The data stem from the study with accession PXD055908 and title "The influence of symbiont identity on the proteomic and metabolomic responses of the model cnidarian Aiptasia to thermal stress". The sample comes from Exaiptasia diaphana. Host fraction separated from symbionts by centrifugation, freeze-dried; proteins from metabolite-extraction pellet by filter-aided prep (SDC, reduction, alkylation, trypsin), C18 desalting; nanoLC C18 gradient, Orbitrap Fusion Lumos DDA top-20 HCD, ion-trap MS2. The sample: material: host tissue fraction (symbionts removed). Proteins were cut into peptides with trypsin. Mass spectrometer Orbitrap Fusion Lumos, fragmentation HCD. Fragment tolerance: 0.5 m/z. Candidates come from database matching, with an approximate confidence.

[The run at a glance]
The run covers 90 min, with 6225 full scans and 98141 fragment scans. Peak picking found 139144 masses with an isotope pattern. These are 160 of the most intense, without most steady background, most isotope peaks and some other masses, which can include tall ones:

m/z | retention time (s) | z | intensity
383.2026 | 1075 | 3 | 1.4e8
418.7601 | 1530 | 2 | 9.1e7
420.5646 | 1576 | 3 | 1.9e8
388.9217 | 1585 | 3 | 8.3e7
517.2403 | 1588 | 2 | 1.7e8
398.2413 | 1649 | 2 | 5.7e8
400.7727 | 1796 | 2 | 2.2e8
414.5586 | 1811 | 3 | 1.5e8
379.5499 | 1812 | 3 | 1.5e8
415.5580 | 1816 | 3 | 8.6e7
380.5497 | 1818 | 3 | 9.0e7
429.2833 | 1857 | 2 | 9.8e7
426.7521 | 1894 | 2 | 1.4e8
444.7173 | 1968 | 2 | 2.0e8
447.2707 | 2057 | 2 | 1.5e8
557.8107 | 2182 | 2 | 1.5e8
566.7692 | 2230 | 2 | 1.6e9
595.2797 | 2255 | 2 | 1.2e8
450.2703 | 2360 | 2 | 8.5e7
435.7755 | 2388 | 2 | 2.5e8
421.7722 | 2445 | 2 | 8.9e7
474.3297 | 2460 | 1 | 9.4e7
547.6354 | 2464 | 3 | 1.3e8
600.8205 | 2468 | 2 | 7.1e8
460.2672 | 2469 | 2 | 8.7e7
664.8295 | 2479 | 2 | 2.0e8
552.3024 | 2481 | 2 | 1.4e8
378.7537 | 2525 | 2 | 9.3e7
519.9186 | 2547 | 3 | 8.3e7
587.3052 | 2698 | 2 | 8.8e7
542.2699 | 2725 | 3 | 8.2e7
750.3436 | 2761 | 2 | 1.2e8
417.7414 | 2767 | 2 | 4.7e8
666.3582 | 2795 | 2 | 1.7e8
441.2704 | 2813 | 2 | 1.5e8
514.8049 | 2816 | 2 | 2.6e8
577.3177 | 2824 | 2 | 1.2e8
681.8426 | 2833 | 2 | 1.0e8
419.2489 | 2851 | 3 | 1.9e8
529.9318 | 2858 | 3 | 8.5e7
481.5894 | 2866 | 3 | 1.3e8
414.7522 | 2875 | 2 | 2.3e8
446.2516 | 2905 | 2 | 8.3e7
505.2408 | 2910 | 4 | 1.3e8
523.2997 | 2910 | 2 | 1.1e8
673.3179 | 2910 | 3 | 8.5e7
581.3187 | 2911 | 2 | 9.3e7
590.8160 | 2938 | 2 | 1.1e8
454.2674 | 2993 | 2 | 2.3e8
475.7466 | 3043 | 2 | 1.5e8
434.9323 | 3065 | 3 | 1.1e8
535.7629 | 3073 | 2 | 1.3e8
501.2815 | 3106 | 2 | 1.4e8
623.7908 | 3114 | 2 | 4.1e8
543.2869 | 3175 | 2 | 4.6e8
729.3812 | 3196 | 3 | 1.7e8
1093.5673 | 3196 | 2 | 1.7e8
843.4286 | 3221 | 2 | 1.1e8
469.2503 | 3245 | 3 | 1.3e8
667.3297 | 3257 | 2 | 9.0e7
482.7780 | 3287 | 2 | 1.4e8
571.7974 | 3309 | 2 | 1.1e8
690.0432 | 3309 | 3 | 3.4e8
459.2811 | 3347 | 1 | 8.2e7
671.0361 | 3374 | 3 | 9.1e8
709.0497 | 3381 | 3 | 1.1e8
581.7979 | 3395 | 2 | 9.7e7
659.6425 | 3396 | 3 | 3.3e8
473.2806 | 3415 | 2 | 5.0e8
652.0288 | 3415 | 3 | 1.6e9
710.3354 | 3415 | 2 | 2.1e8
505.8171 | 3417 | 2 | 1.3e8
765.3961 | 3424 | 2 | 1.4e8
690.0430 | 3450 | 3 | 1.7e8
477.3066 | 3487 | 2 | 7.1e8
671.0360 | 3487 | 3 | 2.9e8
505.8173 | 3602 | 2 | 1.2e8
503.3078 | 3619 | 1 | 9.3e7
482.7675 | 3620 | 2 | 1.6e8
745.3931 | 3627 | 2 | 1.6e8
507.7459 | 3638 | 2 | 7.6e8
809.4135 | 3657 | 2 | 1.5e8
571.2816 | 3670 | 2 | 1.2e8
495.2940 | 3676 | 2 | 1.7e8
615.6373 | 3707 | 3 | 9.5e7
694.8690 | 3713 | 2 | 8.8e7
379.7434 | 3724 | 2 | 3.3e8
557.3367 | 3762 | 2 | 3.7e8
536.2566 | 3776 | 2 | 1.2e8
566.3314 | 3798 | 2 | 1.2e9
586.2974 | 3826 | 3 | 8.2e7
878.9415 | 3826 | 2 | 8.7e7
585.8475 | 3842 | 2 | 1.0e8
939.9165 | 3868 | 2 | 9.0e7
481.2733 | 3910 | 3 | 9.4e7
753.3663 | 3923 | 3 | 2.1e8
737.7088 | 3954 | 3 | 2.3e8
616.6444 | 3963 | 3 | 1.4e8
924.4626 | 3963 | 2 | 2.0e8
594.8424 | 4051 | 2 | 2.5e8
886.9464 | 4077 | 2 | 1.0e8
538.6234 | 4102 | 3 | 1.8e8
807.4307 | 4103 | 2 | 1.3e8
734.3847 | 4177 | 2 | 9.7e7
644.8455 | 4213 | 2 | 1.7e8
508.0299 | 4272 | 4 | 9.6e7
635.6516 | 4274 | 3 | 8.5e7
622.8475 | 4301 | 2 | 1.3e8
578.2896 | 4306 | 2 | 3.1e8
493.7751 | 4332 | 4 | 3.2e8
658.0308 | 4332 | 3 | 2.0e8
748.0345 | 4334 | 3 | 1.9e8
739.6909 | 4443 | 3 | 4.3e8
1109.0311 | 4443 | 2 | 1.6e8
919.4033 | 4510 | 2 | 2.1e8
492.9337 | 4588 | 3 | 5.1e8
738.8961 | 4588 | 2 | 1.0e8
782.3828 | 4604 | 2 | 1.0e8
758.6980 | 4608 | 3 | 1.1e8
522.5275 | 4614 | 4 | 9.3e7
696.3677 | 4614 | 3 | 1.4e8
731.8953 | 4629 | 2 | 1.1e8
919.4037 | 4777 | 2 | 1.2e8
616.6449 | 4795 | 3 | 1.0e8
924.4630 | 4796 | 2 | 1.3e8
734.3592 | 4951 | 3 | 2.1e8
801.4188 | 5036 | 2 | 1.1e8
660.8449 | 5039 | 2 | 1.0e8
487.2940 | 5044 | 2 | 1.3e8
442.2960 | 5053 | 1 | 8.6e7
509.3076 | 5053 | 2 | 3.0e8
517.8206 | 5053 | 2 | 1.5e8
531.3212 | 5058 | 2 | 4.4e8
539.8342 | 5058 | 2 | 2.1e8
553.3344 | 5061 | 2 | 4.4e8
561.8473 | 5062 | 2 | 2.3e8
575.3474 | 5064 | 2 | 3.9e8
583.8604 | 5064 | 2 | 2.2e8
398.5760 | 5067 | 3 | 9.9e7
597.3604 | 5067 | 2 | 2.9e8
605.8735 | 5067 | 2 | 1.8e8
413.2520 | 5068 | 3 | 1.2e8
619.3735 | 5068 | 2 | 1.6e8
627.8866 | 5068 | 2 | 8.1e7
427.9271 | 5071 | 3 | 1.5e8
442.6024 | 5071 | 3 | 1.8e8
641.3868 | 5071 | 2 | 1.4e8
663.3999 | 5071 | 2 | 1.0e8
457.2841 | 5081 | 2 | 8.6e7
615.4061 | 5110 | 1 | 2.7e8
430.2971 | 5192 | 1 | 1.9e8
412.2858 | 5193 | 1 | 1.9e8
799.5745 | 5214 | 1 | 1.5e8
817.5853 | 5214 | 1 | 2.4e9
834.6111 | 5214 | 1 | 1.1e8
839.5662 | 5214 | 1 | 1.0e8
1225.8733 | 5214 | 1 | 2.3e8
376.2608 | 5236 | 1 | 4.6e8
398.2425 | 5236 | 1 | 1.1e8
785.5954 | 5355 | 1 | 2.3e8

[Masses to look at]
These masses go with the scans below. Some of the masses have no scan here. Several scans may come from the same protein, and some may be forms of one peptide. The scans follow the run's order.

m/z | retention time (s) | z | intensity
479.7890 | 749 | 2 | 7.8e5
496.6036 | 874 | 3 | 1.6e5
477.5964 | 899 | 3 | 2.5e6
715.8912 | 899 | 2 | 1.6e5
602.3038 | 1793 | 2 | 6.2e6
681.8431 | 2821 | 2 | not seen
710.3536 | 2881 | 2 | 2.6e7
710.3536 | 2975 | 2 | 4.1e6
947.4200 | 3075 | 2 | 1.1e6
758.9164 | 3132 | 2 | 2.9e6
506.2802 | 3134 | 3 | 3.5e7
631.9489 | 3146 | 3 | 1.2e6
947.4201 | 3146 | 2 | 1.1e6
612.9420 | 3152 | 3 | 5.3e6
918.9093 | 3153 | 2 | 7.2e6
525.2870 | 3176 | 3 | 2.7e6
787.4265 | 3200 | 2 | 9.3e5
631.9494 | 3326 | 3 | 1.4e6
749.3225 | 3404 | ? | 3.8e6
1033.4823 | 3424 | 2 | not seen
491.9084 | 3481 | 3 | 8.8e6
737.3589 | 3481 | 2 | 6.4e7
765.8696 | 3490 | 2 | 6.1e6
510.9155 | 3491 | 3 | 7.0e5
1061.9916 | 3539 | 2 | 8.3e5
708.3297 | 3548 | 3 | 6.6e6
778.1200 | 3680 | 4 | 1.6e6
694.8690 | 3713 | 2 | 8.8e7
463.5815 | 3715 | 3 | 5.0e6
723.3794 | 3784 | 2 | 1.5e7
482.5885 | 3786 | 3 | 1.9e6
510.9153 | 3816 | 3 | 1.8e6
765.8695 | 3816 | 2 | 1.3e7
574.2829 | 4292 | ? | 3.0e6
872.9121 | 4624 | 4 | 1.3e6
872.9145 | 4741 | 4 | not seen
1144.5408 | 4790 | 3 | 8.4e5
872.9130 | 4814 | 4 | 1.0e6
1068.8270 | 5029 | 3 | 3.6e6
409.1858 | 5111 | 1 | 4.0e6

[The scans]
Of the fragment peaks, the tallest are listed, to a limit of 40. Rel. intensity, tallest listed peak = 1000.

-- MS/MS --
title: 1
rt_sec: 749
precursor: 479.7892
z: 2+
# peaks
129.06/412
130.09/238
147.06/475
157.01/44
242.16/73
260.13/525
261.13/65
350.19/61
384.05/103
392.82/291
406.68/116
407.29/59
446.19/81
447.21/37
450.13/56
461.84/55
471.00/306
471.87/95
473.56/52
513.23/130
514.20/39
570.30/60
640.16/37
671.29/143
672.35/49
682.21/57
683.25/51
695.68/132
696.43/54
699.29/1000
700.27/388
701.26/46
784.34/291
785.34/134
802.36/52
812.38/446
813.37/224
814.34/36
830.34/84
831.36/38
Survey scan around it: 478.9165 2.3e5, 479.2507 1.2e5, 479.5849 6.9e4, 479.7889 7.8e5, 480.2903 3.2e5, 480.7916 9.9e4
Rank 1: RKVEGELK, probability 98%
Assigned peaks: a1+ (129.06), y1+ (147.06), y2-H2O+ (242.16), y2+ (260.13), b3+ (384.05), y7-H2O++ (392.82), b7++ (406.68), y4+ (446.19), prec-H2O++ (471.00), b4+ (513.23), b4+ iso1 (514.20), b5+ (570.30), a6+ (671.29), b6-NH3+ (682.21), b6+ (699.29), b6+ iso1 (700.27), y7-H2O+ (784.34), y7+ (802.36), b7+ (812.38), b7+ iso1 (813.37)

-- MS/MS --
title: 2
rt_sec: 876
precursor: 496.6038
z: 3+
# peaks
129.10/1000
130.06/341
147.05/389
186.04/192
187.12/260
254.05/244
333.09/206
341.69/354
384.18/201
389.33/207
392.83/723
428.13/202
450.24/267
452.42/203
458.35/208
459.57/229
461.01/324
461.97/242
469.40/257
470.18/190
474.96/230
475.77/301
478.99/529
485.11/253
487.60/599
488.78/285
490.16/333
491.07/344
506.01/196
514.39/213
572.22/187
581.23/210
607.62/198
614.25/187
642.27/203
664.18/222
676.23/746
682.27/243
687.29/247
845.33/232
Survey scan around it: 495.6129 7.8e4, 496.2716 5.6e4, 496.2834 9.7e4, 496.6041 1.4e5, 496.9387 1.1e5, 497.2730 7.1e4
Rank 1: (cam)-KRDQNISQLNSK, probability 25%; alternatively KRD(cam)QNISQLNSK, probability 10%; alternatively K(cam)RDQNISQLNSK, probability 5%; alternatively none of these, probability 60%
Too few site-determining ions to place the modification firmly.
Assigned peaks (first sequence): y1-H2O+ (129.10), y1+ (147.05), b1+ (186.04), b7++ (450.24), y8++ (452.42), y4+ (461.01), b8++ (514.39), y5-NH3+ (572.22), y6+ (676.23), b5-NH3+ (682.27)

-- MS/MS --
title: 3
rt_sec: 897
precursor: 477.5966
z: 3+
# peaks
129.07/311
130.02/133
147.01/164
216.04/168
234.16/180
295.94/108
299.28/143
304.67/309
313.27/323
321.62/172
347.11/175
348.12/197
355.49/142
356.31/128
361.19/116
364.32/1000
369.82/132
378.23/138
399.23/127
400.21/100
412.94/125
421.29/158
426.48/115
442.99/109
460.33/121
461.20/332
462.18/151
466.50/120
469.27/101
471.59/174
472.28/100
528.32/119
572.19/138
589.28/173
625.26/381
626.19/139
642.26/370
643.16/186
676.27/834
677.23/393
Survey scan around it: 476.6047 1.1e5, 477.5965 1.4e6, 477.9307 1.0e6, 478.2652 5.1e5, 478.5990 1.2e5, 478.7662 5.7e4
Rank 1: KRDQNISQLNSK, probability 99%
Assigned peaks: y1-H2O+ (129.07), y1+ (147.01), y2-H2O+ (216.04), y2+ (234.16), b5++ (321.62), y3+ (348.12), b6++ (378.23), y4+ (461.20), prec-H2O+++ (471.59), b4+ (528.32), y5+ (589.28), b5-NH3+ (625.26), b5-NH3+ iso1 (626.19), b5+ (642.26), b5+ iso1 (643.16), y6+ (676.27), y6+ iso1 (677.23)

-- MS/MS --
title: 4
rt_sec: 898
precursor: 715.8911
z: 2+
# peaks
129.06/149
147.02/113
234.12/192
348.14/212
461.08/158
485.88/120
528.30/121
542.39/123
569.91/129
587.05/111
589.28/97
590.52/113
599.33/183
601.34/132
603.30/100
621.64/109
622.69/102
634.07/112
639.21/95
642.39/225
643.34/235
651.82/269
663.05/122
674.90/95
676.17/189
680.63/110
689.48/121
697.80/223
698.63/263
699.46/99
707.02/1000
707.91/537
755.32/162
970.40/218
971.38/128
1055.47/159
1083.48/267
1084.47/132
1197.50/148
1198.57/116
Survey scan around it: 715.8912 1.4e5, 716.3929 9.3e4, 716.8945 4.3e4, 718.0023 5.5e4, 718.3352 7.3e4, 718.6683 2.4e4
The same neutral mass as scan 3, in a different charge state and at about the same time. Shared peaks include that scan's b4+, b5+, y1+, y2+, y3+, y4+, y5+ and y6+.
Rank 1: KRDQNISQLNSK, probability 99%
Assigned peaks: y1-H2O+ (129.06), y1+ (147.02), y2+ (234.12), y3+ (348.14), y4+ (461.08), b8++ (485.88), b4+ (528.30), b9++ (542.39), y5+ (589.28), b10++ (599.33), b5+ (642.39), y11++ (651.82), y6+ (676.17), prec-H2O++ (707.02), b6+ (755.32), b8+ (970.40), b8+ iso1 (971.38), b9+ (1083.48), b9+ iso1 (1084.47), b10+ (1197.50), b10+ iso1 (1198.57)

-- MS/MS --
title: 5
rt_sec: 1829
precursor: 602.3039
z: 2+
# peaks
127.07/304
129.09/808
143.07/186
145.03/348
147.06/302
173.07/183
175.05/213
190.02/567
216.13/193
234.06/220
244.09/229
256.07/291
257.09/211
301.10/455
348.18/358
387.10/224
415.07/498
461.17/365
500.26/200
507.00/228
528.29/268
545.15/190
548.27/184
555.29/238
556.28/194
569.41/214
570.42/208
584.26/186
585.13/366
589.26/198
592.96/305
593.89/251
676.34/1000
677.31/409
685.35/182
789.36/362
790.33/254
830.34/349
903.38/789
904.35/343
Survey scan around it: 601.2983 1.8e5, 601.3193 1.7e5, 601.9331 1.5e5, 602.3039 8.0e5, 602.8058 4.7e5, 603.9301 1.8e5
Compared with scan 4, this peptide measures about 227.17 Da lighter. Recurring here: scan 4's y1+, y2+, y3+, y4+, y5+ and y6+. Shifted by that mass: scan 4's b4+ to 301.10 (b2+ here), b5+ to 415.07 (b3+ here), b6+ to 528.29 (b4+ here).
Rank 1: (cam)-DQNISQLNSK, probability 70%; alternatively none of these, probability 30%
Assigned peaks: y1-H2O+ (129.09), a1+ (145.03), y1+ (147.06), b1+ (173.07), y2-H2O+ (216.13), y2+ (234.06), b2+ (301.10), y3+ (348.18), a3+ (387.10), b3+ (415.07), y4+ (461.17), a4+ (500.26), b4+ (528.29), y5+ (589.26), prec-H2O++ (592.96), y6+ (676.34), y6+ iso1 (677.31), y7+ (789.36), y8+ (903.38), y8+ iso1 (904.35)

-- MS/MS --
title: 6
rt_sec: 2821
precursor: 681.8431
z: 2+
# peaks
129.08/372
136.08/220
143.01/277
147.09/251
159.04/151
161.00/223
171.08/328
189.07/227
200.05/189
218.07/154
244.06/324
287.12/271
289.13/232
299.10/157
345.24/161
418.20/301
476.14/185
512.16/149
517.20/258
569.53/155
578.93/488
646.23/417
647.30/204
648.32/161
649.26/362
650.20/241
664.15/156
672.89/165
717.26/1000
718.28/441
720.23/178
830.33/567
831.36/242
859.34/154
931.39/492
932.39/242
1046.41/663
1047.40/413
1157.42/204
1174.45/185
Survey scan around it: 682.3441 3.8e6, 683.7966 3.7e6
Rank 1: STQDTLAEVEAAK, probability 99%
Assigned peaks: y1-H2O+ (129.08), y1+ (147.09), a2+ (161.00), b2-H2O+ (171.08), b2+ (189.07), y2-H2O+ (200.05), y2+ (218.07), y3+ (289.13), b3-H2O+ (299.10), y4+ (418.20), y5+ (517.20), y6+ (646.23), y6+ iso1 (647.30), prec-H2O++ (672.89), y7+ (717.26), y7+ iso1 (718.28), y8+ (830.33), y8+ iso1 (831.36), y9+ (931.39), y9+ iso1 (932.39), y10+ (1046.41), y10+ iso1 (1047.40), y11-NH3+ (1157.42), y11+ (1174.45)

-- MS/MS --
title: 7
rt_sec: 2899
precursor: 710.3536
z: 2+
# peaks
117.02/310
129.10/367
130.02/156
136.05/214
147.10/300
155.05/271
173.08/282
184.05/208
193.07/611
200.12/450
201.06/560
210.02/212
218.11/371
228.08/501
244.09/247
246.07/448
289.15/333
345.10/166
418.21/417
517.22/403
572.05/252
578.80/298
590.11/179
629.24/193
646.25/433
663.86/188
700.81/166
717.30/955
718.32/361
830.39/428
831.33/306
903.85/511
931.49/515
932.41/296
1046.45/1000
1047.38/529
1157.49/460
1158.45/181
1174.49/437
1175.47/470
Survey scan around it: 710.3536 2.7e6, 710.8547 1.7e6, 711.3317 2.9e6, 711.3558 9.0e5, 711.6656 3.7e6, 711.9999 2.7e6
Against scan 6, this peptide measures about 57.02 Da heavier. The peaks in common include that scan's y4+, y5+, y6+, y7+, y8+, y9+, y10+ and y11+. Shifted by that mass: scan 6's b2+ to 246.07.
Rank 1: (cam)-STQDTLAEVEAAK, probability 65%; alternatively none of these, probability 35%
Assigned peaks: a1+ (117.02), y1-H2O+ (129.10), y1+ (147.10), y2-H2O+ (200.12), y2+ or a2+ (218.11), b2-H2O+ (228.08), b2+ (246.07), y3+ (289.15), y4+ (418.21), y5+ (517.22), b5-H2O+ (572.05), y11-H2O++ (578.80), b5+ (590.11), y6-NH3+ or y12-H2O++ (629.24), y6+ (646.25), y7+ (717.30), y7+ iso1 (718.32), y8+ (830.39), y9+ (931.49), y9+ iso1 (932.41), y10+ (1046.45), y10+ iso1 (1047.38), y11+ (1174.49)

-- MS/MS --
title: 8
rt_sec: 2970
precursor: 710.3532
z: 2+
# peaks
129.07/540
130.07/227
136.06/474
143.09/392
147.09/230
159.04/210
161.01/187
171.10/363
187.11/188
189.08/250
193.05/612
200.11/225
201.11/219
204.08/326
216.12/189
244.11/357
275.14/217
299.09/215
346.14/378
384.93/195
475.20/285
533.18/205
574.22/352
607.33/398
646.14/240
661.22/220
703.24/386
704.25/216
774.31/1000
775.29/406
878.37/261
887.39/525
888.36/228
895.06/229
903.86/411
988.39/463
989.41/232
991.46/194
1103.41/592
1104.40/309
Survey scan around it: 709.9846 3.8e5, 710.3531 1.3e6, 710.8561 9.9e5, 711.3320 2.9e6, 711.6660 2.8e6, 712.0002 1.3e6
Rank 1: no confident match

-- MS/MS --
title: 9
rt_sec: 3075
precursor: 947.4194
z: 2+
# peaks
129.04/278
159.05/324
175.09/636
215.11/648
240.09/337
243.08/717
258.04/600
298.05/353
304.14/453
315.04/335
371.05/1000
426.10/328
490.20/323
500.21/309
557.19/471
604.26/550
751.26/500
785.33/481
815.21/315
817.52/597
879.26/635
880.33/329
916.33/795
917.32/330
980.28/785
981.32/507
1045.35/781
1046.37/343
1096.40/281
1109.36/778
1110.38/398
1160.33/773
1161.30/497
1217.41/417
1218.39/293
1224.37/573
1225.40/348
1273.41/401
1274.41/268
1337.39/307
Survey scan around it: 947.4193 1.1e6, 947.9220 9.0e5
Rank 1: none found

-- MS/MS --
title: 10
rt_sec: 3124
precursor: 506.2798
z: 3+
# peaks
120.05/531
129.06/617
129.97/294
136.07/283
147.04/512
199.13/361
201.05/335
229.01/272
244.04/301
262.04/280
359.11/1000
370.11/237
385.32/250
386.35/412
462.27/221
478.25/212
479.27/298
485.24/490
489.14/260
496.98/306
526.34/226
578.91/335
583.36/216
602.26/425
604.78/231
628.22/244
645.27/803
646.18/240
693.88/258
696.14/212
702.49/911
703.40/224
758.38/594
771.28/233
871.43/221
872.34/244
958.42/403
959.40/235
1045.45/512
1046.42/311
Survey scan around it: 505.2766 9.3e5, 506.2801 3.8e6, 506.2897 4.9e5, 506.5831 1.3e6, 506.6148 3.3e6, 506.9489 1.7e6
Rank 1: IDDQSSLIEQLKK, probability 99%
Assigned peaks: y1-H2O+ (129.06), y1+ (147.04), a2+ (201.05), b2+ (229.01), y3-H2O+ (370.11), y5-NH3+ or b6-H2O+ (628.22), y5+ (645.27), y12++ (702.49), y6+ (758.38), y7+ (871.43), b8+ (872.34), y8+ (958.42), y8+ iso1 (959.40), y9+ (1045.45), y9+ iso1 (1046.42)

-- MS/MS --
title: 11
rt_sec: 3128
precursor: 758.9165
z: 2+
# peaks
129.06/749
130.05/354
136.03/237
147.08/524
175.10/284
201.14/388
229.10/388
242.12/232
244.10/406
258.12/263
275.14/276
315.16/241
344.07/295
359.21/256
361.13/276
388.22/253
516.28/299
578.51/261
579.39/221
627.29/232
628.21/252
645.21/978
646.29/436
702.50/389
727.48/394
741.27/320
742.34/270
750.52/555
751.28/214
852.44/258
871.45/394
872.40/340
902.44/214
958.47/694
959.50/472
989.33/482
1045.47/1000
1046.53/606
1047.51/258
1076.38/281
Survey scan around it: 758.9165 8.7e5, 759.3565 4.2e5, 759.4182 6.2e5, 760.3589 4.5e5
Same neutral mass as scan 10, at another charge and at about the same time. Shared peaks include that scan's b2+, y1+, y7+, y8+, y9+ and y12++.
Rank 1: IDDQSSLIEQLKK, probability 99%
Assigned peaks: y1-H2O+ (129.06), y1+ (147.08), a2+ (201.14), b2+ (229.10), y2-NH3+ (258.12), y2+ (275.14), b3+ (344.07), y3+ (388.22), y4+ (516.28), y10-H2O++ (578.51), y5-H2O+ (627.29), b6-H2O+ (628.21), y5+ or y11++ (645.21), y12++ (702.50), b7-H2O+ (741.27), y7+ (871.45), y8+ (958.47), y8+ iso1 (959.50), y9+ (1045.47), y9+ iso1 (1046.53)

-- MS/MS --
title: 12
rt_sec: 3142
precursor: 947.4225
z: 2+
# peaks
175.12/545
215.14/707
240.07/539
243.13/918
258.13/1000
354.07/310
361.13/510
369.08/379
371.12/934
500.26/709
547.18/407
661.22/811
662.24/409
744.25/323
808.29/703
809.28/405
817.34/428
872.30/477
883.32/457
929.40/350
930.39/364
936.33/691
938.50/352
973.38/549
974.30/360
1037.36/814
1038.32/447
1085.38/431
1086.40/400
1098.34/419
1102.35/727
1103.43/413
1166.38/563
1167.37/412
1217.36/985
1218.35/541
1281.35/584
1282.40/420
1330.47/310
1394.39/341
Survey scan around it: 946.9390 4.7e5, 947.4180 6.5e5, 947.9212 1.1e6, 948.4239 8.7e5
Rank 1: LEQELDETQM(ox)NWE(cam)R, probability 90%
Assigned peaks: y1+ (175.12), a2+ (215.14), b2+ (243.13), b3-NH3+ (354.07), y2+ (361.13), b3+ (371.12), b4+ (500.26), y3+ (547.18), y4+ (661.22), y4+ iso1 (662.24), y5+ (808.29), y5+ iso1 (809.28), y6+ (936.33), prec-H2O++ (938.50), y7+ (1037.36), y7+ iso1 (1038.32), y8+ (1166.38), y8+ iso1 (1167.37), y9+ (1281.35), y9+ iso1 (1282.40), y10+ (1394.39)

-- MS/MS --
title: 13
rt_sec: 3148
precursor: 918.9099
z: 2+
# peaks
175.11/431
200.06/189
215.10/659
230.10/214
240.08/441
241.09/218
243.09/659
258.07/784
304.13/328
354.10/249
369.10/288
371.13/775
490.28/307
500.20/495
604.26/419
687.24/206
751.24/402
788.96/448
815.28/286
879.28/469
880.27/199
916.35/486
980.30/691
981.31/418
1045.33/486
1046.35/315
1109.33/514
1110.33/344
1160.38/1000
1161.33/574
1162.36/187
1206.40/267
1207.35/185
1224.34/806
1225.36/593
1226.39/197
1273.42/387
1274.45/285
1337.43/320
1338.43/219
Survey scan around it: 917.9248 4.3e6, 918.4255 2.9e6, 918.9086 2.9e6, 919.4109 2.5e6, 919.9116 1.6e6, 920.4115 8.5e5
Against scan 12, the neutral mass is about 57.03 Da lighter. Recurring here: that scan's b2+, b3+, b4+ and y1+. Shifted by that mass: scan 12's y2+ to 304.13, y3+ to 490.28, y4+ to 604.26, y5+ to 751.24, y6+ to 879.28.
Rank 1: LEQELDETQM(ox)NWER, probability 99%
Assigned peaks: y1+ (175.11), a2+ (215.10), b2+ (243.09), y2+ (304.13), b3-NH3+ (354.10), b3+ (371.13), y3+ (490.28), b4+ (500.20), y4+ (604.26), y5+ (751.24), y6+ (879.28), y6+ iso1 (880.27), y7+ (980.30), y7+ iso1 (981.31), y8+ (1109.33), y8+ iso1 (1110.33), y9-H2O+ (1206.40), y9-H2O+ iso1 (1207.35), y9+ (1224.34), y9+ iso1 (1225.36), y10+ (1337.43), y10+ iso1 (1338.43)

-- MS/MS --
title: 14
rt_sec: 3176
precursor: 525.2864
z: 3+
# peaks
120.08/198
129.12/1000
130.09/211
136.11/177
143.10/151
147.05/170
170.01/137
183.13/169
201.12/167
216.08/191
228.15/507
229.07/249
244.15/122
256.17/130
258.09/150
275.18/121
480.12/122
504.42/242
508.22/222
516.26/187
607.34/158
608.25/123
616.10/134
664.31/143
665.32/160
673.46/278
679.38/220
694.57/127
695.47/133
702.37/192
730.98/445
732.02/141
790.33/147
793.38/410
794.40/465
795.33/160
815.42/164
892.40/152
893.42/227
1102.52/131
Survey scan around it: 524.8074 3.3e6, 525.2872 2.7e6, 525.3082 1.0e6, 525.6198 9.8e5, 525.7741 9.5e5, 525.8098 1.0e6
Relative to scan 11, this peptide measures about 57.02 Da heavier. Recurring here: scan 11's y1+, y2+ and y4+. Shifted by that mass, divided by the ion's charge: that scan's y9+ to 1102.52, y12++ to 730.98.
Rank 1: IDDQSSLIE(cam)QLKK, probability 75%; alternatively none of these, probability 25%
Assigned peaks: y1-H2O+ (129.12), y1+ (147.05), a2+ (201.12), y2-NH3+ (258.09), y2+ (275.18), y8++ (508.22), y4+ (516.26), y10++ (616.10), y11-H2O++ (664.31), y11++ (673.46), y5+ (702.37), y12++ (730.98), y6+ (815.42), y9+ (1102.52)

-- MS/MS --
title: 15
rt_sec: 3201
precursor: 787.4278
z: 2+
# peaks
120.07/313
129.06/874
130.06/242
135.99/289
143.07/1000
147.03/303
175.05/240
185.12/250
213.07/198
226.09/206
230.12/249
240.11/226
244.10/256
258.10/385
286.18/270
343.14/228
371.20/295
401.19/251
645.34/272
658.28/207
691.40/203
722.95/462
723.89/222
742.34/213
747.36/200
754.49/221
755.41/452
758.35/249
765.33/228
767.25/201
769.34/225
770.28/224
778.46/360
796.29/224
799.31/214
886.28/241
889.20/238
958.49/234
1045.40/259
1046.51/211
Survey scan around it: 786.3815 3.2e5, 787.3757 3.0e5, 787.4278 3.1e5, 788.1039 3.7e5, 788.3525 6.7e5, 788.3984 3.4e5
Rank 1: (cam)-IDDQSSLIEQLKK, probability 35%; alternatively ID(cam)DQSSLIEQLKK, probability 35%; alternatively none of these, probability 30%
Too few site-determining ions to place the modification firmly.
Assigned peaks (first sequence): y1-H2O+ (129.06), a1+ (143.07), y1+ (147.03), a2+ (258.10), b2+ (286.18), b3+ (401.19), y5+ (645.34), y6+ (758.35), prec-H2O++ (778.46), b7-NH3+ (799.31), y8+ (958.49), y9+ (1045.40), y9+ iso1 (1046.51)

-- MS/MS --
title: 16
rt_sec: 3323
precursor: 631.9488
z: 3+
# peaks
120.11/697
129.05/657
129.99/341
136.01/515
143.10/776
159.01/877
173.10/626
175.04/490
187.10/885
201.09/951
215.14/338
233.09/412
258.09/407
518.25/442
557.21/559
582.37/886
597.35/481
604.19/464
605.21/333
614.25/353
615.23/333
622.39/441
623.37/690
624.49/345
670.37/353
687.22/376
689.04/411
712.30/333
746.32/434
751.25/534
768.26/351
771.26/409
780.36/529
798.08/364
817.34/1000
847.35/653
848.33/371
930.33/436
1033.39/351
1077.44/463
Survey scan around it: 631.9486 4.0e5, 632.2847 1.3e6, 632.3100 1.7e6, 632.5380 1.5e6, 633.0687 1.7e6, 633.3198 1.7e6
Rank 1: (cam)-LEQELDETQM(ox)NWER, probability 30%; alternatively LE(cam)QELDETQM(ox)NWER, probability 5%; alternatively none of these, probability 65%
Too few site-determining ions to place the modification firmly.
Assigned peaks (first sequence): a1+ (143.10), W immonium (159.01), y1+ (175.04), b4+ (557.21), y4+ (604.19), b5+ (670.37), y5+ (751.25), y12++ (798.08)

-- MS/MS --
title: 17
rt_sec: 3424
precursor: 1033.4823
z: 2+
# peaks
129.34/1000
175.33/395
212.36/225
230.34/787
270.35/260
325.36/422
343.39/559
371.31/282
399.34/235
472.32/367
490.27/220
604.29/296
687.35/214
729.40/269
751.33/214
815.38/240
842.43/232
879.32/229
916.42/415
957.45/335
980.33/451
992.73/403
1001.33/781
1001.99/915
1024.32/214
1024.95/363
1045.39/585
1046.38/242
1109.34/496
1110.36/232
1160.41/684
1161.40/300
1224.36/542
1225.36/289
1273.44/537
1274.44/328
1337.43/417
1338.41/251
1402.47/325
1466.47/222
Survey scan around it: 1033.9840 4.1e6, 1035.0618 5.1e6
Compared with scan 13, the neutral mass is about 229.14 Da heavier. The peaks in common include scan 13's y3+, y4+, y5+, y6+, y7+, y8+, y9+ and y10+. Moved by the same mass: scan 13's b2+ to 472.32 (b4+ here), b4+ to 729.40 (b6+ here).
Rank 1: TKLEQELDETQM(ox)NWER, probability 99%
Assigned peaks: y1+ (175.33), b2-H2O+ (212.36), b2+ (230.34), b3+ (343.39), b4+ (472.32), y3+ (490.27), y4+ (604.29), b6+ (729.40), y5+ (751.33), b7+ (842.43), y6+ (879.32), b8+ (957.45), y7+ (980.33), prec-H2O++ (1024.32), y8+ (1109.34), y8+ iso1 (1110.36), y9+ (1224.36), y9+ iso1 (1225.36), y10+ (1337.43), y10+ iso1 (1338.41), y11+ (1466.47)

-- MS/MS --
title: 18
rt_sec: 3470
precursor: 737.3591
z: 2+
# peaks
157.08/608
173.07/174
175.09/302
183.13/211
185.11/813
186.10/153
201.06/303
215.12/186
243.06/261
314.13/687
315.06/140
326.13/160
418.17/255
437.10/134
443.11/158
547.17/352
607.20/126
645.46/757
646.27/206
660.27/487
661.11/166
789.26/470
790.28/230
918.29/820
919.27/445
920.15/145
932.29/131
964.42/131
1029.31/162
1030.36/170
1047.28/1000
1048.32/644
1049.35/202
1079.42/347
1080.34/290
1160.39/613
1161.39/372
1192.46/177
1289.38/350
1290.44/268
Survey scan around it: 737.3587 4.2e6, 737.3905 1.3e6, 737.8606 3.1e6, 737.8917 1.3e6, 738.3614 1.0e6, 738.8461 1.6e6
Rank 1: IAELEEELENER, probability 99%
Assigned peaks: a2+ (157.08), y1+ (175.09), b2+ (185.11), b3+ (314.13), y3+ (418.17), y4+ (547.17), y10++ (645.46), y5+ (660.27), y5+ iso1 (661.11), y6+ (789.26), y6+ iso1 (790.28), y7+ (918.29), y7+ iso1 (919.27), y8-H2O+ (1029.31), y8-NH3+ (1030.36), y8+ (1047.28), y8+ iso1 (1048.32), y9+ (1160.39), y9+ iso1 (1161.39), y10+ (1289.38), y10+ iso1 (1290.44)

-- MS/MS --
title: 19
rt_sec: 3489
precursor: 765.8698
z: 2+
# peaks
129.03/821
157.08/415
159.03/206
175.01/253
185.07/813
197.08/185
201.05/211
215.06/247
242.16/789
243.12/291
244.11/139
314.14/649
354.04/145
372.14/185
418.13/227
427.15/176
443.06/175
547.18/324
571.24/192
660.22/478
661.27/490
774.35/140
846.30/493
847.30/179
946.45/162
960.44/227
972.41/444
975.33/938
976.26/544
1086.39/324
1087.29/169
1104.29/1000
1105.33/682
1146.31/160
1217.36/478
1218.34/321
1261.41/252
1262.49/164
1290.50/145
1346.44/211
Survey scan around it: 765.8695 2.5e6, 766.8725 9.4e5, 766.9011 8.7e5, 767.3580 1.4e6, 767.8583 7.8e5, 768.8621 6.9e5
Relative to scan 18, this peptide measures about 57.02 Da heavier. Recurring here: that scan's b2+, b3+, y1+, y3+, y4+ and y5+. Shifted by that mass: that scan's y6+ to 846.30, y7+ to 975.33, y8+ to 1104.29, y9+ to 1217.36, y10+ to 1346.44.
Rank 1: IAELEEE(cam)LENER, probability 85%; alternatively none of these, probability 15%
Assigned peaks: a2+ (157.08), y1+ (175.01), b2+ (185.07), b3+ (314.14), y3+ (418.13), b4+ (427.15), y4+ (547.18), y5+ (660.22), y6+ (846.30), y6+ iso1 (847.30), y7+ (975.33), y7+ iso1 (976.26), y8+ (1104.29), y8+ iso1 (1105.33), y9+ (1217.36), y9+ iso1 (1218.34), y10+ (1346.44)

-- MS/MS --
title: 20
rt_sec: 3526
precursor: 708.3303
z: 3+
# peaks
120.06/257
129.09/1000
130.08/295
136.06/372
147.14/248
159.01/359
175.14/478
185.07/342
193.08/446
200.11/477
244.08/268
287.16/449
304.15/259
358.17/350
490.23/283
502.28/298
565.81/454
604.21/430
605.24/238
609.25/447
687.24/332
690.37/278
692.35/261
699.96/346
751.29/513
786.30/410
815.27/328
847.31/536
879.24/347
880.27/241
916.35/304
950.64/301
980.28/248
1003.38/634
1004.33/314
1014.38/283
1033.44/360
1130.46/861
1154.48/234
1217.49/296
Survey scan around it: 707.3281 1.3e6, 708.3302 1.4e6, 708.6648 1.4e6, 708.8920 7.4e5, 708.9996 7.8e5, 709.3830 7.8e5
Compared with scan 17, this peptide measures about 57.02 Da heavier. The peaks in common include that scan's y1+, y3+, y4+, y5+, y6+ and y7+. Moved by the same mass: that scan's b2+ to 287.16, b6+ to 786.30, b8+ to 1014.38.
Rank 1: (cam)-TKLEQELDETQM(ox)NWER, probability 55%; alternatively none of these, probability 45%
Assigned peaks: y1+ (175.14), b2+ (287.16), y2+ (304.15), y3+ (490.23), y4+ (604.21), b11++ (687.24), y5+ (751.29), b6+ (786.30), y6+ (879.24), y6+ iso1 (880.27), y7+ (980.28), b8+ (1014.38)

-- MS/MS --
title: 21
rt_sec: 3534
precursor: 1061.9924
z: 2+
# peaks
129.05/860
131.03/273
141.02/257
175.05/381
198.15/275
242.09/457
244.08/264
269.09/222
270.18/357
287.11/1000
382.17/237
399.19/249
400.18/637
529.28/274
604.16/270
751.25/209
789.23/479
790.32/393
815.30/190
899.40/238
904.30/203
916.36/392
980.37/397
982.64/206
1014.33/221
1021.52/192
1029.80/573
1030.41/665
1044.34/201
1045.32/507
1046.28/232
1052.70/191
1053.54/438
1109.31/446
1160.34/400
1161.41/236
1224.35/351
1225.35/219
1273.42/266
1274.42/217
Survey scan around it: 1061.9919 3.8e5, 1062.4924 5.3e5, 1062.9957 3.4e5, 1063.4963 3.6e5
Relative to scan 17, the neutral mass is about 57.02 Da heavier. Shared peaks include scan 17's y1+, y4+, y5+, y7+, y8+ and y9+. Moved by the same mass: that scan's b2+ to 287.11, b3+ to 400.18, b4+ to 529.28, b7+ to 899.40, b8+ to 1014.33.
Rank 1: (cam)-TKLEQELDETQM(ox)NWER, probability 65%; alternatively TK(cam)LEQELDETQM(ox)NWER, probability 10%; alternatively none of these, probability 25%
Too few site-determining ions to place the modification firmly.
Assigned peaks (first sequence): a1+ (131.03), y1+ (175.05), b2-H2O+ (269.09), b2-NH3+ (270.18), b2+ (287.11), b3-H2O+ (382.17), b3+ (400.18), b4+ (529.28), y4+ (604.16), y5+ (751.25), b7+ (899.40), y7+ (980.37), b8+ (1014.33), prec-H2O++ (1052.70), y8+ (1109.31), y9+ (1224.35), y9+ iso1 (1225.35)

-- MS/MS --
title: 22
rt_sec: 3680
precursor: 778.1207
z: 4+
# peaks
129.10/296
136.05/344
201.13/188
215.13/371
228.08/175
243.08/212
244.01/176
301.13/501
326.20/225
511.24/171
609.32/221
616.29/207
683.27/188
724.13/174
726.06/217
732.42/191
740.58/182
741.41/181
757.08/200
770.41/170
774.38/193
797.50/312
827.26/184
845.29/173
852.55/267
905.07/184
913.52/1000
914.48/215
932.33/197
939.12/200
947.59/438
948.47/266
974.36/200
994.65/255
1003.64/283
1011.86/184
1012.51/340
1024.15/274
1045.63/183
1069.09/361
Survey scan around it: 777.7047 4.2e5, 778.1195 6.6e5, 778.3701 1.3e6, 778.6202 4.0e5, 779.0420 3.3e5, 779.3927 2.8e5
Rank 1: QVEEQC(cam)AELED(cam)QLQEEQNKVNHLNK, probability 55%; alternatively QVEEQC(cam)AELE(cam)DQLQEEQNKVNHLNK, probability 5%; alternatively none of these, probability 40%
Too few site-determining ions to place the modification firmly.
Assigned peaks (first sequence): y1-H2O+ (129.10), b2+ (228.08), y4+ (511.24), b6+ (774.38), y13++ (797.50), b7+ (845.29), y7+ (852.55), y15++ (947.59), b8+ (974.36), y24+++ (994.65), y16++ (1011.86)

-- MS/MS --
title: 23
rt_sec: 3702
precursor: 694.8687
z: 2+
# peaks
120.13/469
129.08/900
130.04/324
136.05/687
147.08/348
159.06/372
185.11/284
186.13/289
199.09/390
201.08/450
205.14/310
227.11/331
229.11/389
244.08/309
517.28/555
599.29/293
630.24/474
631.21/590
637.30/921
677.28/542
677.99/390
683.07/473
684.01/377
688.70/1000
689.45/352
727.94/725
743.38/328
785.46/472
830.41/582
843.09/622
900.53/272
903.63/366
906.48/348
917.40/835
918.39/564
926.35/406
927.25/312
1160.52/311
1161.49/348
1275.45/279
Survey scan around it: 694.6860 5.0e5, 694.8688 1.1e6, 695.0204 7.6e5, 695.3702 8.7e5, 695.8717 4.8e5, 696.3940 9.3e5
Relative to scan 10, the neutral mass is about 128.09 Da lighter. Recurring here: that scan's b2+ and y1+. Shifted by that mass: that scan's y5+ to 517.28 (y4+ here), y6+ to 630.24 (y5+ here), y7+ to 743.38 (y6+ here), y8+ to 830.41 (y7+ here), y9+ to 917.40 (y8+ here).
Rank 1: IDDQSSLIEQLK, probability 99%
Assigned peaks: y1-H2O+ (129.08), y1+ (147.08), a2+ (201.08), b2+ (229.11), y4+ (517.28), y5+ (630.24), y6+ (743.38), y7+ (830.41), y8-NH3+ (900.53), y8+ (917.40), y8+ iso1 (918.39), y10+ (1160.52), y11+ (1275.45)

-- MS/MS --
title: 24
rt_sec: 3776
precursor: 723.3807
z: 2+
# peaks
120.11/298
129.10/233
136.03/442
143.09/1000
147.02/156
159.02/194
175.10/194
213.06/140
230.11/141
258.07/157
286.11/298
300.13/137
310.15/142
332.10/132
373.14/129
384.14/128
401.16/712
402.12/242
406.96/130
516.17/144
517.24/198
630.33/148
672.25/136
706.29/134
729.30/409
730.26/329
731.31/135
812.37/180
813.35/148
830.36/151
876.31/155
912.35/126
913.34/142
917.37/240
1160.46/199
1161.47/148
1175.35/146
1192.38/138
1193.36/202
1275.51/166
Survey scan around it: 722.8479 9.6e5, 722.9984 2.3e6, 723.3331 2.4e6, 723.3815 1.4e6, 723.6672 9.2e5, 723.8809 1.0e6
Against scan 23, this peptide measures about 57.02 Da heavier. Recurring here: that scan's y1+, y4+, y5+, y7+, y8+, y10+ and y11+. Moved by the same mass: that scan's b2+ to 286.11.
Rank 1: (cam)-IDDQSSLIEQLK, probability 55%; alternatively ID(cam)DQSSLIEQLK, probability 20%; alternatively none of these, probability 25%
Too few site-determining ions to place the modification firmly.
Assigned peaks (first sequence): y1-H2O+ (129.10), a1+ (143.09), y1+ (147.02), a2+ (258.07), b2+ (286.11), a3+ (373.14), b3+ (401.16), b3+ iso1 (402.12), y4+ (517.24), y5+ (630.33), y7-H2O+ (812.37), y7+ (830.36), b8-NH3+ (912.35), y8+ (917.37), y10+ (1160.46), y10+ iso1 (1161.47), y11+ (1275.51)

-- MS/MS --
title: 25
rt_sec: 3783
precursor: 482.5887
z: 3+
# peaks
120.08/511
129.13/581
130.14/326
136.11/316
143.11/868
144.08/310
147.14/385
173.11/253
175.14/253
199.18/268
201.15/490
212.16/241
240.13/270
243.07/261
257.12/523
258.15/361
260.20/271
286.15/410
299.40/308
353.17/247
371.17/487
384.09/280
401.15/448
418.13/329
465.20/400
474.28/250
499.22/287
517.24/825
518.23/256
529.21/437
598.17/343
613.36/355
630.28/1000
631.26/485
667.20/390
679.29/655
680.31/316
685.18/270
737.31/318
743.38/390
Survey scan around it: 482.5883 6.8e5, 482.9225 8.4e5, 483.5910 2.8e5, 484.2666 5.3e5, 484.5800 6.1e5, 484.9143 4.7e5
Relative to scan 23, this peptide measures about 57.02 Da heavier. The peaks in common include scan 23's y1+, y4+, y5+ and y6+. Shifted by that mass: scan 23's b2+ to 286.15.
Rank 1: (cam)-IDDQSSLIEQLK, probability 75%; alternatively ID(cam)DQSSLIEQLK, probability 10%
Too few site-determining ions to place the modification firmly.
Assigned peaks (first sequence): y1-H2O+ (129.13), a1+ (143.11), y1+ (147.14), y2-NH3+ (243.07), y2+ (260.20), b2+ (286.15), b3-NH3+ (384.09), b3+ (401.15), b8++ (465.20), y4-H2O+ (499.22), y4+ (517.24), y4+ iso1 (518.23), b4+ (529.21), y5+ (630.28), y5+ iso1 (631.26), b6-H2O+ (685.18), y6+ (743.38)

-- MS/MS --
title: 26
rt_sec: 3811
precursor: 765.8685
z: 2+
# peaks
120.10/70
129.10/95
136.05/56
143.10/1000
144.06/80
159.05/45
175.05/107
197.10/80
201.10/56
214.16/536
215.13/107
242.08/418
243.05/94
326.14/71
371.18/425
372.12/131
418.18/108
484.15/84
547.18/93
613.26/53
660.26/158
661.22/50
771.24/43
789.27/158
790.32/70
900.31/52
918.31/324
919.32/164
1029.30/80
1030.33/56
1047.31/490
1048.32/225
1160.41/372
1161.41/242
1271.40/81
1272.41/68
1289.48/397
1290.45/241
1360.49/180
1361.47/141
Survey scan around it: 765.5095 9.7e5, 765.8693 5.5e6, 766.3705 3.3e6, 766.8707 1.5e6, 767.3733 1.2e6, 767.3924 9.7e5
Same precursor as scan 19, but 5 min later. A modification may sit on another residue here, which would move the fragments between the two sites. The peaks in common include scan 19's y1+, y3+, y4+ and y5+.
Rank 1: (cam)-IAELEEELENER, probability 85%; alternatively none of these, probability 15%
Assigned peaks: a1+ (143.10), y1+ (175.05), a2+ (214.16), b2+ (242.08), b3+ (371.18), b3+ iso1 (372.12), y3+ (418.18), b4+ (484.15), y4+ (547.18), b5+ (613.26), y5+ (660.26), y5+ iso1 (661.22), y6-H2O+ (771.24), y6+ (789.27), y6+ iso1 (790.32), y7-H2O+ (900.31), y7+ (918.31), y7+ iso1 (919.32), y8-H2O+ (1029.30), y8+ (1047.31), y8+ iso1 (1048.32), y9+ (1160.41), y9+ iso1 (1161.41), y10-H2O+ (1271.40), y10+ (1289.48), y10+ iso1 (1290.45), y11+ (1360.49), y11+ iso1 (1361.47)

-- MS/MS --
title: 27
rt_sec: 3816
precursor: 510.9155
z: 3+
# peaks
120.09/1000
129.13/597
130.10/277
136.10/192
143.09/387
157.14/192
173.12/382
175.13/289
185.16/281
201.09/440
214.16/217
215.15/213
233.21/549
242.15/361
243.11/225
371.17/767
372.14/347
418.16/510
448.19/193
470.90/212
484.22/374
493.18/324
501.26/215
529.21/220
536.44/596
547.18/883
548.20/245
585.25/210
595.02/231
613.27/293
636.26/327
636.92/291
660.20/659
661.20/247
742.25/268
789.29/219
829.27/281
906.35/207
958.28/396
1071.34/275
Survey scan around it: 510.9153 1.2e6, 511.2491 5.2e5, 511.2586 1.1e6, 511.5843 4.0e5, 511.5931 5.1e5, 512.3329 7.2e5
Same neutral mass as scan 19, at another charge, but 5 min later. A modification may sit on another residue here, which would move the fragments between the two sites. Shared peaks include scan 19's y1+, y3+, y4+ and y5+.
Rank 1: (cam)-IAELEEELENER, probability 70%; alternatively none of these, probability 30%
Assigned peaks: a1+ (143.09), y1-H2O+ (157.14), y1+ (175.13), a2+ (214.16), b2+ (242.15), b3+ (371.17), y3+ (418.16), b4+ (484.22), b8++ (493.18), y4-H2O+ (529.21), y4+ (547.18), y4+ iso1 (548.20), a5+ (585.25), b5+ (613.27), y5+ (660.20), y5+ iso1 (661.20), b6+ (742.25), y6+ (789.29)

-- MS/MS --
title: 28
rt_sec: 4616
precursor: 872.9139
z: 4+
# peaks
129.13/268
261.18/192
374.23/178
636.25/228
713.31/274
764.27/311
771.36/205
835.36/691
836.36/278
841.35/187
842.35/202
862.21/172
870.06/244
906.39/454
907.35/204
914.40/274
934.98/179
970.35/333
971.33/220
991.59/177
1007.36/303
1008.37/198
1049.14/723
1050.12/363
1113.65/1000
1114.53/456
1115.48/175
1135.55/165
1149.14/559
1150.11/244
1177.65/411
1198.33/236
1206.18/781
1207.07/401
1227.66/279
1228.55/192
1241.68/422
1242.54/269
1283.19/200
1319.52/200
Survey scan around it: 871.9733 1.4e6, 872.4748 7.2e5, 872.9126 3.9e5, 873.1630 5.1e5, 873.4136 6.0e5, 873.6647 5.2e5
Rank 1: ARNELEQELDD(cam)LNDRLDEAGGATAAQM(ox)DLNK, probability 30%; alternatively ARNELEQELDDLND(cam)RLDEAGGATAAQM(ox)DLNK, probability 25%; alternatively ARNELEQELD(cam)DLNDRLDEAGGATAAQM(ox)DLNK, probability 15%; alternatively none of these, probability 30%
Too few site-determining ions to place the modification firmly.
Assigned peaks (first sequence): y1-H2O+ (129.13), y2+ (261.18), y3+ (374.23), y5+ (636.25), b6+ (713.31), y6+ (764.27), y7+ (835.36), y7+ iso1 (836.36), b7+ (841.35), y8+ (906.39), y8+ iso1 (907.35), b15++ (934.98), b8+ (970.35), b8+ iso1 (971.33), b16++ (991.59), y9+ (1007.36), y9+ iso1 (1008.37), b17++ (1049.14), b18++ (1113.65), y11+ (1135.55), b19++ (1149.14), b20++ (1177.65), b21++ (1206.18), b22++ (1241.68), b23-H2O++ (1283.19)

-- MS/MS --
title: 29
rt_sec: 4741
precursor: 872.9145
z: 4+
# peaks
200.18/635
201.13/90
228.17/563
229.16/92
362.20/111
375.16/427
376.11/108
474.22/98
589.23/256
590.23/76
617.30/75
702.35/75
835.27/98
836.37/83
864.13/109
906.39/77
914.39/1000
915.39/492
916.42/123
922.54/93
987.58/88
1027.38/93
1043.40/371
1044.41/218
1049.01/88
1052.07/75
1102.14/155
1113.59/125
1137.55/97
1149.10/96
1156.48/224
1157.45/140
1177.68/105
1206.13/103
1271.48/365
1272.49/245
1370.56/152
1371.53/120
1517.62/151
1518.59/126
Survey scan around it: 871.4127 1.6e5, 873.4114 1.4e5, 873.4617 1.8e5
Rank 1: ARNE(cam)LEQELDDLNDRLDEAGGATAAQM(ox)DLNK, probability 10%; alternatively ARNELE(cam)QELDDLNDRLDEAGGATAAQM(ox)DLNK, probability 10%; alternatively ARNELEQE(cam)LDDLNDRLDEAGGATAAQM(ox)DLNK, probability 10%; alternatively none of these, probability 70%
Too few site-determining ions to place the modification firmly.
Assigned peaks (first sequence): a2+ (200.18), b2+ (228.17), y7+ (835.27), y8+ (906.39), b8+ (1027.38), b17++ (1049.01), b18++ (1113.59), b19++ (1149.10), b20++ (1177.68), b21++ (1206.13), b11+ (1370.56), b11+ iso1 (1371.53)

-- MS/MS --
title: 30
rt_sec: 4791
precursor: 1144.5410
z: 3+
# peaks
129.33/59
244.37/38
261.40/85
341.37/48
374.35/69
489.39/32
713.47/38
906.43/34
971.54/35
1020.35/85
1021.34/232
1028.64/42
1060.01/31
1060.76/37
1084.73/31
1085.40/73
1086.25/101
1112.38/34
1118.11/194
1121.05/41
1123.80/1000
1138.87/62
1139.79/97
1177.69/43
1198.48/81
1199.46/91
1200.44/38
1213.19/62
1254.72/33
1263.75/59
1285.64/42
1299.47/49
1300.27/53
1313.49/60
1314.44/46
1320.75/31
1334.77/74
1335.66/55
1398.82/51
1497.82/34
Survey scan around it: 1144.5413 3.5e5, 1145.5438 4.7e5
Rank 1: ARNELEQELDDLNDRLDEAGGATAAQM(ox)DLNK, probability 90%
Assigned peaks: y1-H2O+ (129.33), y2-NH3+ (244.37), y2+ (261.40), y3+ (374.35), y4+ (489.39), b6+ (713.47), b28+++ or b17++ (1020.35), y20++ (1060.01), b18++ (1085.40), prec-H2O+++ (1138.87), b21++ (1177.69), b10+ (1198.48), b22++ (1213.19), b23-H2O++ (1254.72), a11+ (1285.64), b24++ (1299.47), b11+ (1313.49), b11+ iso1 (1314.44), b25++ (1334.77)

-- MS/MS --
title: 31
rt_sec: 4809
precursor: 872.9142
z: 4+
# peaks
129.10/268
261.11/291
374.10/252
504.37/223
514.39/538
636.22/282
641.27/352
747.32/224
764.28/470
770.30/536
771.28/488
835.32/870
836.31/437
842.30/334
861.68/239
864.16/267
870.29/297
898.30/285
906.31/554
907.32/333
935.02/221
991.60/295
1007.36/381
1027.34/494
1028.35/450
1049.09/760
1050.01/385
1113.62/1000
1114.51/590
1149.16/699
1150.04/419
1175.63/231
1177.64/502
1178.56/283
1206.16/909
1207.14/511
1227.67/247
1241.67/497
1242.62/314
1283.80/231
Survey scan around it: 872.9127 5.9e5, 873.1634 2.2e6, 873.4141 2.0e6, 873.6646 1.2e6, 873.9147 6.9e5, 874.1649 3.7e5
Compared with scan 30, the neutral mass is about 57.03 Da heavier. Shared peaks include scan 30's y2+ and y3+. Shifted by that mass, divided by the ion's charge: that scan's b6+ to 770.30, b18++ to 1113.62, b21++ to 1206.16, b22++ to 1241.67.
Rank 1: ARNE(cam)LEQELDDLNDRLDEAGGATAAQM(ox)DLNK, probability 50%; alternatively ARNELE(cam)QELDDLNDRLDEAGGATAAQM(ox)DLNK, probability 5%; alternatively none of these, probability 45%
Too few site-determining ions to place the modification firmly.
Assigned peaks (first sequence): y1-H2O+ (129.10), y2+ (261.11), y3+ (374.10), y9++ (504.37), b8++ (514.39), y5+ (636.22), b5+ (641.27), y6-NH3+ (747.32), y6+ (764.28), b6+ (770.30), y7+ (835.32), y7+ iso1 (836.31), b23+++ (861.68), a7+ (870.29), b7+ (898.30), y8+ (906.31), y8+ iso1 (907.32), b15++ (935.02), b16++ (991.60), y9+ (1007.36), b8+ (1027.34), b17++ (1049.09), b18++ (1113.62), b19++ (1149.16), b20++ (1177.64), b21++ (1206.16), b22++ (1241.67)

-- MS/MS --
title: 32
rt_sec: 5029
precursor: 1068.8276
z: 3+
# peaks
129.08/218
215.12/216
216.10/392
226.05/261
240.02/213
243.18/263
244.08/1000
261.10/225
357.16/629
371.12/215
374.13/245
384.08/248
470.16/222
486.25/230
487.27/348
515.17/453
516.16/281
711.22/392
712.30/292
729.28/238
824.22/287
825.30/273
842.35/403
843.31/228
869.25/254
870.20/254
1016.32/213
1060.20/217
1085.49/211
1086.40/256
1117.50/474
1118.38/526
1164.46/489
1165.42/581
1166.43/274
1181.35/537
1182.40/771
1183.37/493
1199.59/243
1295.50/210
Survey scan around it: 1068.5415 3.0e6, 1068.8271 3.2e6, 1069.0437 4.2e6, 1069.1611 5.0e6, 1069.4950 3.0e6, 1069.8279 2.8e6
Relative to scan 30, the neutral mass is about 227.14 Da lighter. Recurring here: scan 30's y2+, y3+ and y20++. Shifted by that mass: that scan's b6+ to 486.25 (b4+ here), b11+ to 1086.40 (b9+ here).
Rank 1: NELEQELDDLNDRLDEAGGATAAQM(ox)DLNK, probability 90%
Assigned peaks: y1-H2O+ (129.08), a2+ (216.10), b2-H2O+ (226.05), y2-H2O+ (243.18), b2+ (244.08), y2+ (261.10), b3+ (357.16), y3+ (374.13), b4+ (486.25), y20++ (1060.20), b9+ (1086.40), y21++ (1117.50), b10+ (1199.59), b11-H2O+ (1295.50)

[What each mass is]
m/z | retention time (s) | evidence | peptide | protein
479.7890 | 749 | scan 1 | RKVEGELK | Myosin heavy chain (A0A913XA98)
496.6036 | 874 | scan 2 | (cam)-KRDQNISQLNSK (only a guess) | Myosin heavy chain (A0A913XA98), if the peptide is right
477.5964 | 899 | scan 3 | KRDQNISQLNSK | Myosin heavy chain (A0A913XA98)
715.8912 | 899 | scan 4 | KRDQNISQLNSK | Myosin heavy chain (A0A913XA98)
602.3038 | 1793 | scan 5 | (cam)-DQNISQLNSK (uncertain) | Myosin heavy chain (A0A913XA98), if the peptide is right
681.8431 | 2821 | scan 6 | STQDTLAEVEAAK | Myosin heavy chain (A0A913XA98)
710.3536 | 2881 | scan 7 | (cam)-STQDTLAEVEAAK (uncertain) | Myosin heavy chain (A0A913XA98), if the peptide is right
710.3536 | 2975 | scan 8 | unlabelled | -
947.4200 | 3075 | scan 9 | unlabelled | -
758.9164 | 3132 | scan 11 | IDDQSSLIEQLKK | Myosin heavy chain (A0A913XA98)
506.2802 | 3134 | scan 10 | IDDQSSLIEQLKK | Myosin heavy chain (A0A913XA98)
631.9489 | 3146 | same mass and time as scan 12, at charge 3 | LEQELDETQM(ox)NWE(cam)R | Myosin heavy chain (A0A913XA98)
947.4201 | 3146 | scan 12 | LEQELDETQM(ox)NWE(cam)R | Myosin heavy chain (A0A913XA98)
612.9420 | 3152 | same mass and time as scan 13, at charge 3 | LEQELDETQM(ox)NWER | Myosin heavy chain (A0A913XA98)
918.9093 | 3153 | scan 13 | LEQELDETQM(ox)NWER | Myosin heavy chain (A0A913XA98)
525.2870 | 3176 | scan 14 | IDDQSSLIE(cam)QLKK (uncertain) | Myosin heavy chain (A0A913XA98), if the peptide is right
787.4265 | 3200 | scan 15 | (cam)-IDDQSSLIEQLKK (only a guess) | Myosin heavy chain (A0A913XA98), if the peptide is right
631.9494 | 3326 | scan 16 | (cam)-LEQELDETQM(ox)NWER (only a guess) | Myosin heavy chain (A0A913XA98), if the peptide is right
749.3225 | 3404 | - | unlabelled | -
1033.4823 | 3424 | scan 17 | TKLEQELDETQM(ox)NWER | Myosin heavy chain (A0A913XA98)
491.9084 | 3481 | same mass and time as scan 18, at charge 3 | IAELEEELENER | Myosin heavy chain (A0A913XA98)
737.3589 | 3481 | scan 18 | IAELEEELENER | Myosin heavy chain (A0A913XA98)
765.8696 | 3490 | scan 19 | IAELEEE(cam)LENER | Myosin heavy chain (A0A913XA98)
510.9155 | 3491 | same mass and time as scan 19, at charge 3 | IAELEEE(cam)LENER | Myosin heavy chain (A0A913XA98)
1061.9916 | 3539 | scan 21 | (cam)-TKLEQELDETQM(ox)NWER (uncertain) | Myosin heavy chain (A0A913XA98), if the peptide is right
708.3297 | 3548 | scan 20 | (cam)-TKLEQELDETQM(ox)NWER (uncertain) | Myosin heavy chain (A0A913XA98), if the peptide is right
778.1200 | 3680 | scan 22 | QVEEQC(cam)AELED(cam)QLQEEQNKVNHLNK (uncertain) | Myosin heavy chain (A0A913XA98), if the peptide is right
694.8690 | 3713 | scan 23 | IDDQSSLIEQLK | Myosin heavy chain (A0A913XA98)
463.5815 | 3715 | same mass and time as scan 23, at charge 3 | IDDQSSLIEQLK | Myosin heavy chain (A0A913XA98)
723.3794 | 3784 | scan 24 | (cam)-IDDQSSLIEQLK (uncertain) | Myosin heavy chain (A0A913XA98), if the peptide is right
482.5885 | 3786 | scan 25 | (cam)-IDDQSSLIEQLK (site uncertain) | Myosin heavy chain (A0A913XA98)
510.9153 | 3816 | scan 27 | (cam)-IAELEEELENER (uncertain) | Myosin heavy chain (A0A913XA98), if the peptide is right
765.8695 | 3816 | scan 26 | (cam)-IAELEEELENER | Myosin heavy chain (A0A913XA98)
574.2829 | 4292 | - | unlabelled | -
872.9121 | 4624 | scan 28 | ARNELEQELDD(cam)LNDRLDEAGGATAAQM(ox)DLNK (only a guess) | Myosin heavy chain (A0A913XA98), if the peptide is right
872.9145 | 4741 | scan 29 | ARNE(cam)LEQELDDLNDRLDEAGGATAAQM(ox)DLNK (only a guess) | Myosin heavy chain (A0A913XA98), if the peptide is right
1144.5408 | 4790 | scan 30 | ARNELEQELDDLNDRLDEAGGATAAQM(ox)DLNK | Myosin heavy chain (A0A913XA98)
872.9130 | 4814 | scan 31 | ARNE(cam)LEQELDDLNDRLDEAGGATAAQM(ox)DLNK (uncertain) | Myosin heavy chain (A0A913XA98), if the peptide is right
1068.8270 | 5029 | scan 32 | NELEQELDDLNDRLDEAGGATAAQM(ox)DLNK | Myosin heavy chain (A0A913XA98)
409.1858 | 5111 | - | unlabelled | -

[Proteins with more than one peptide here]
- Scans 1, 3, 4, 6, 10, 11, 12, 13, 17, 18, 19, 23, 25, 26, 30 and 32: 10 peptides of Myosin heavy chain (A0A913XA98). These scans cover residues 1011-1026, 1039-1059, 1068-1092, 1101-1112 and 1121-1151 of its 1944 residues. Scans 2, 5, 7, 14, 15, 16, 20, 21, 22, 24, 27, 28, 29 and 31 may belong here too.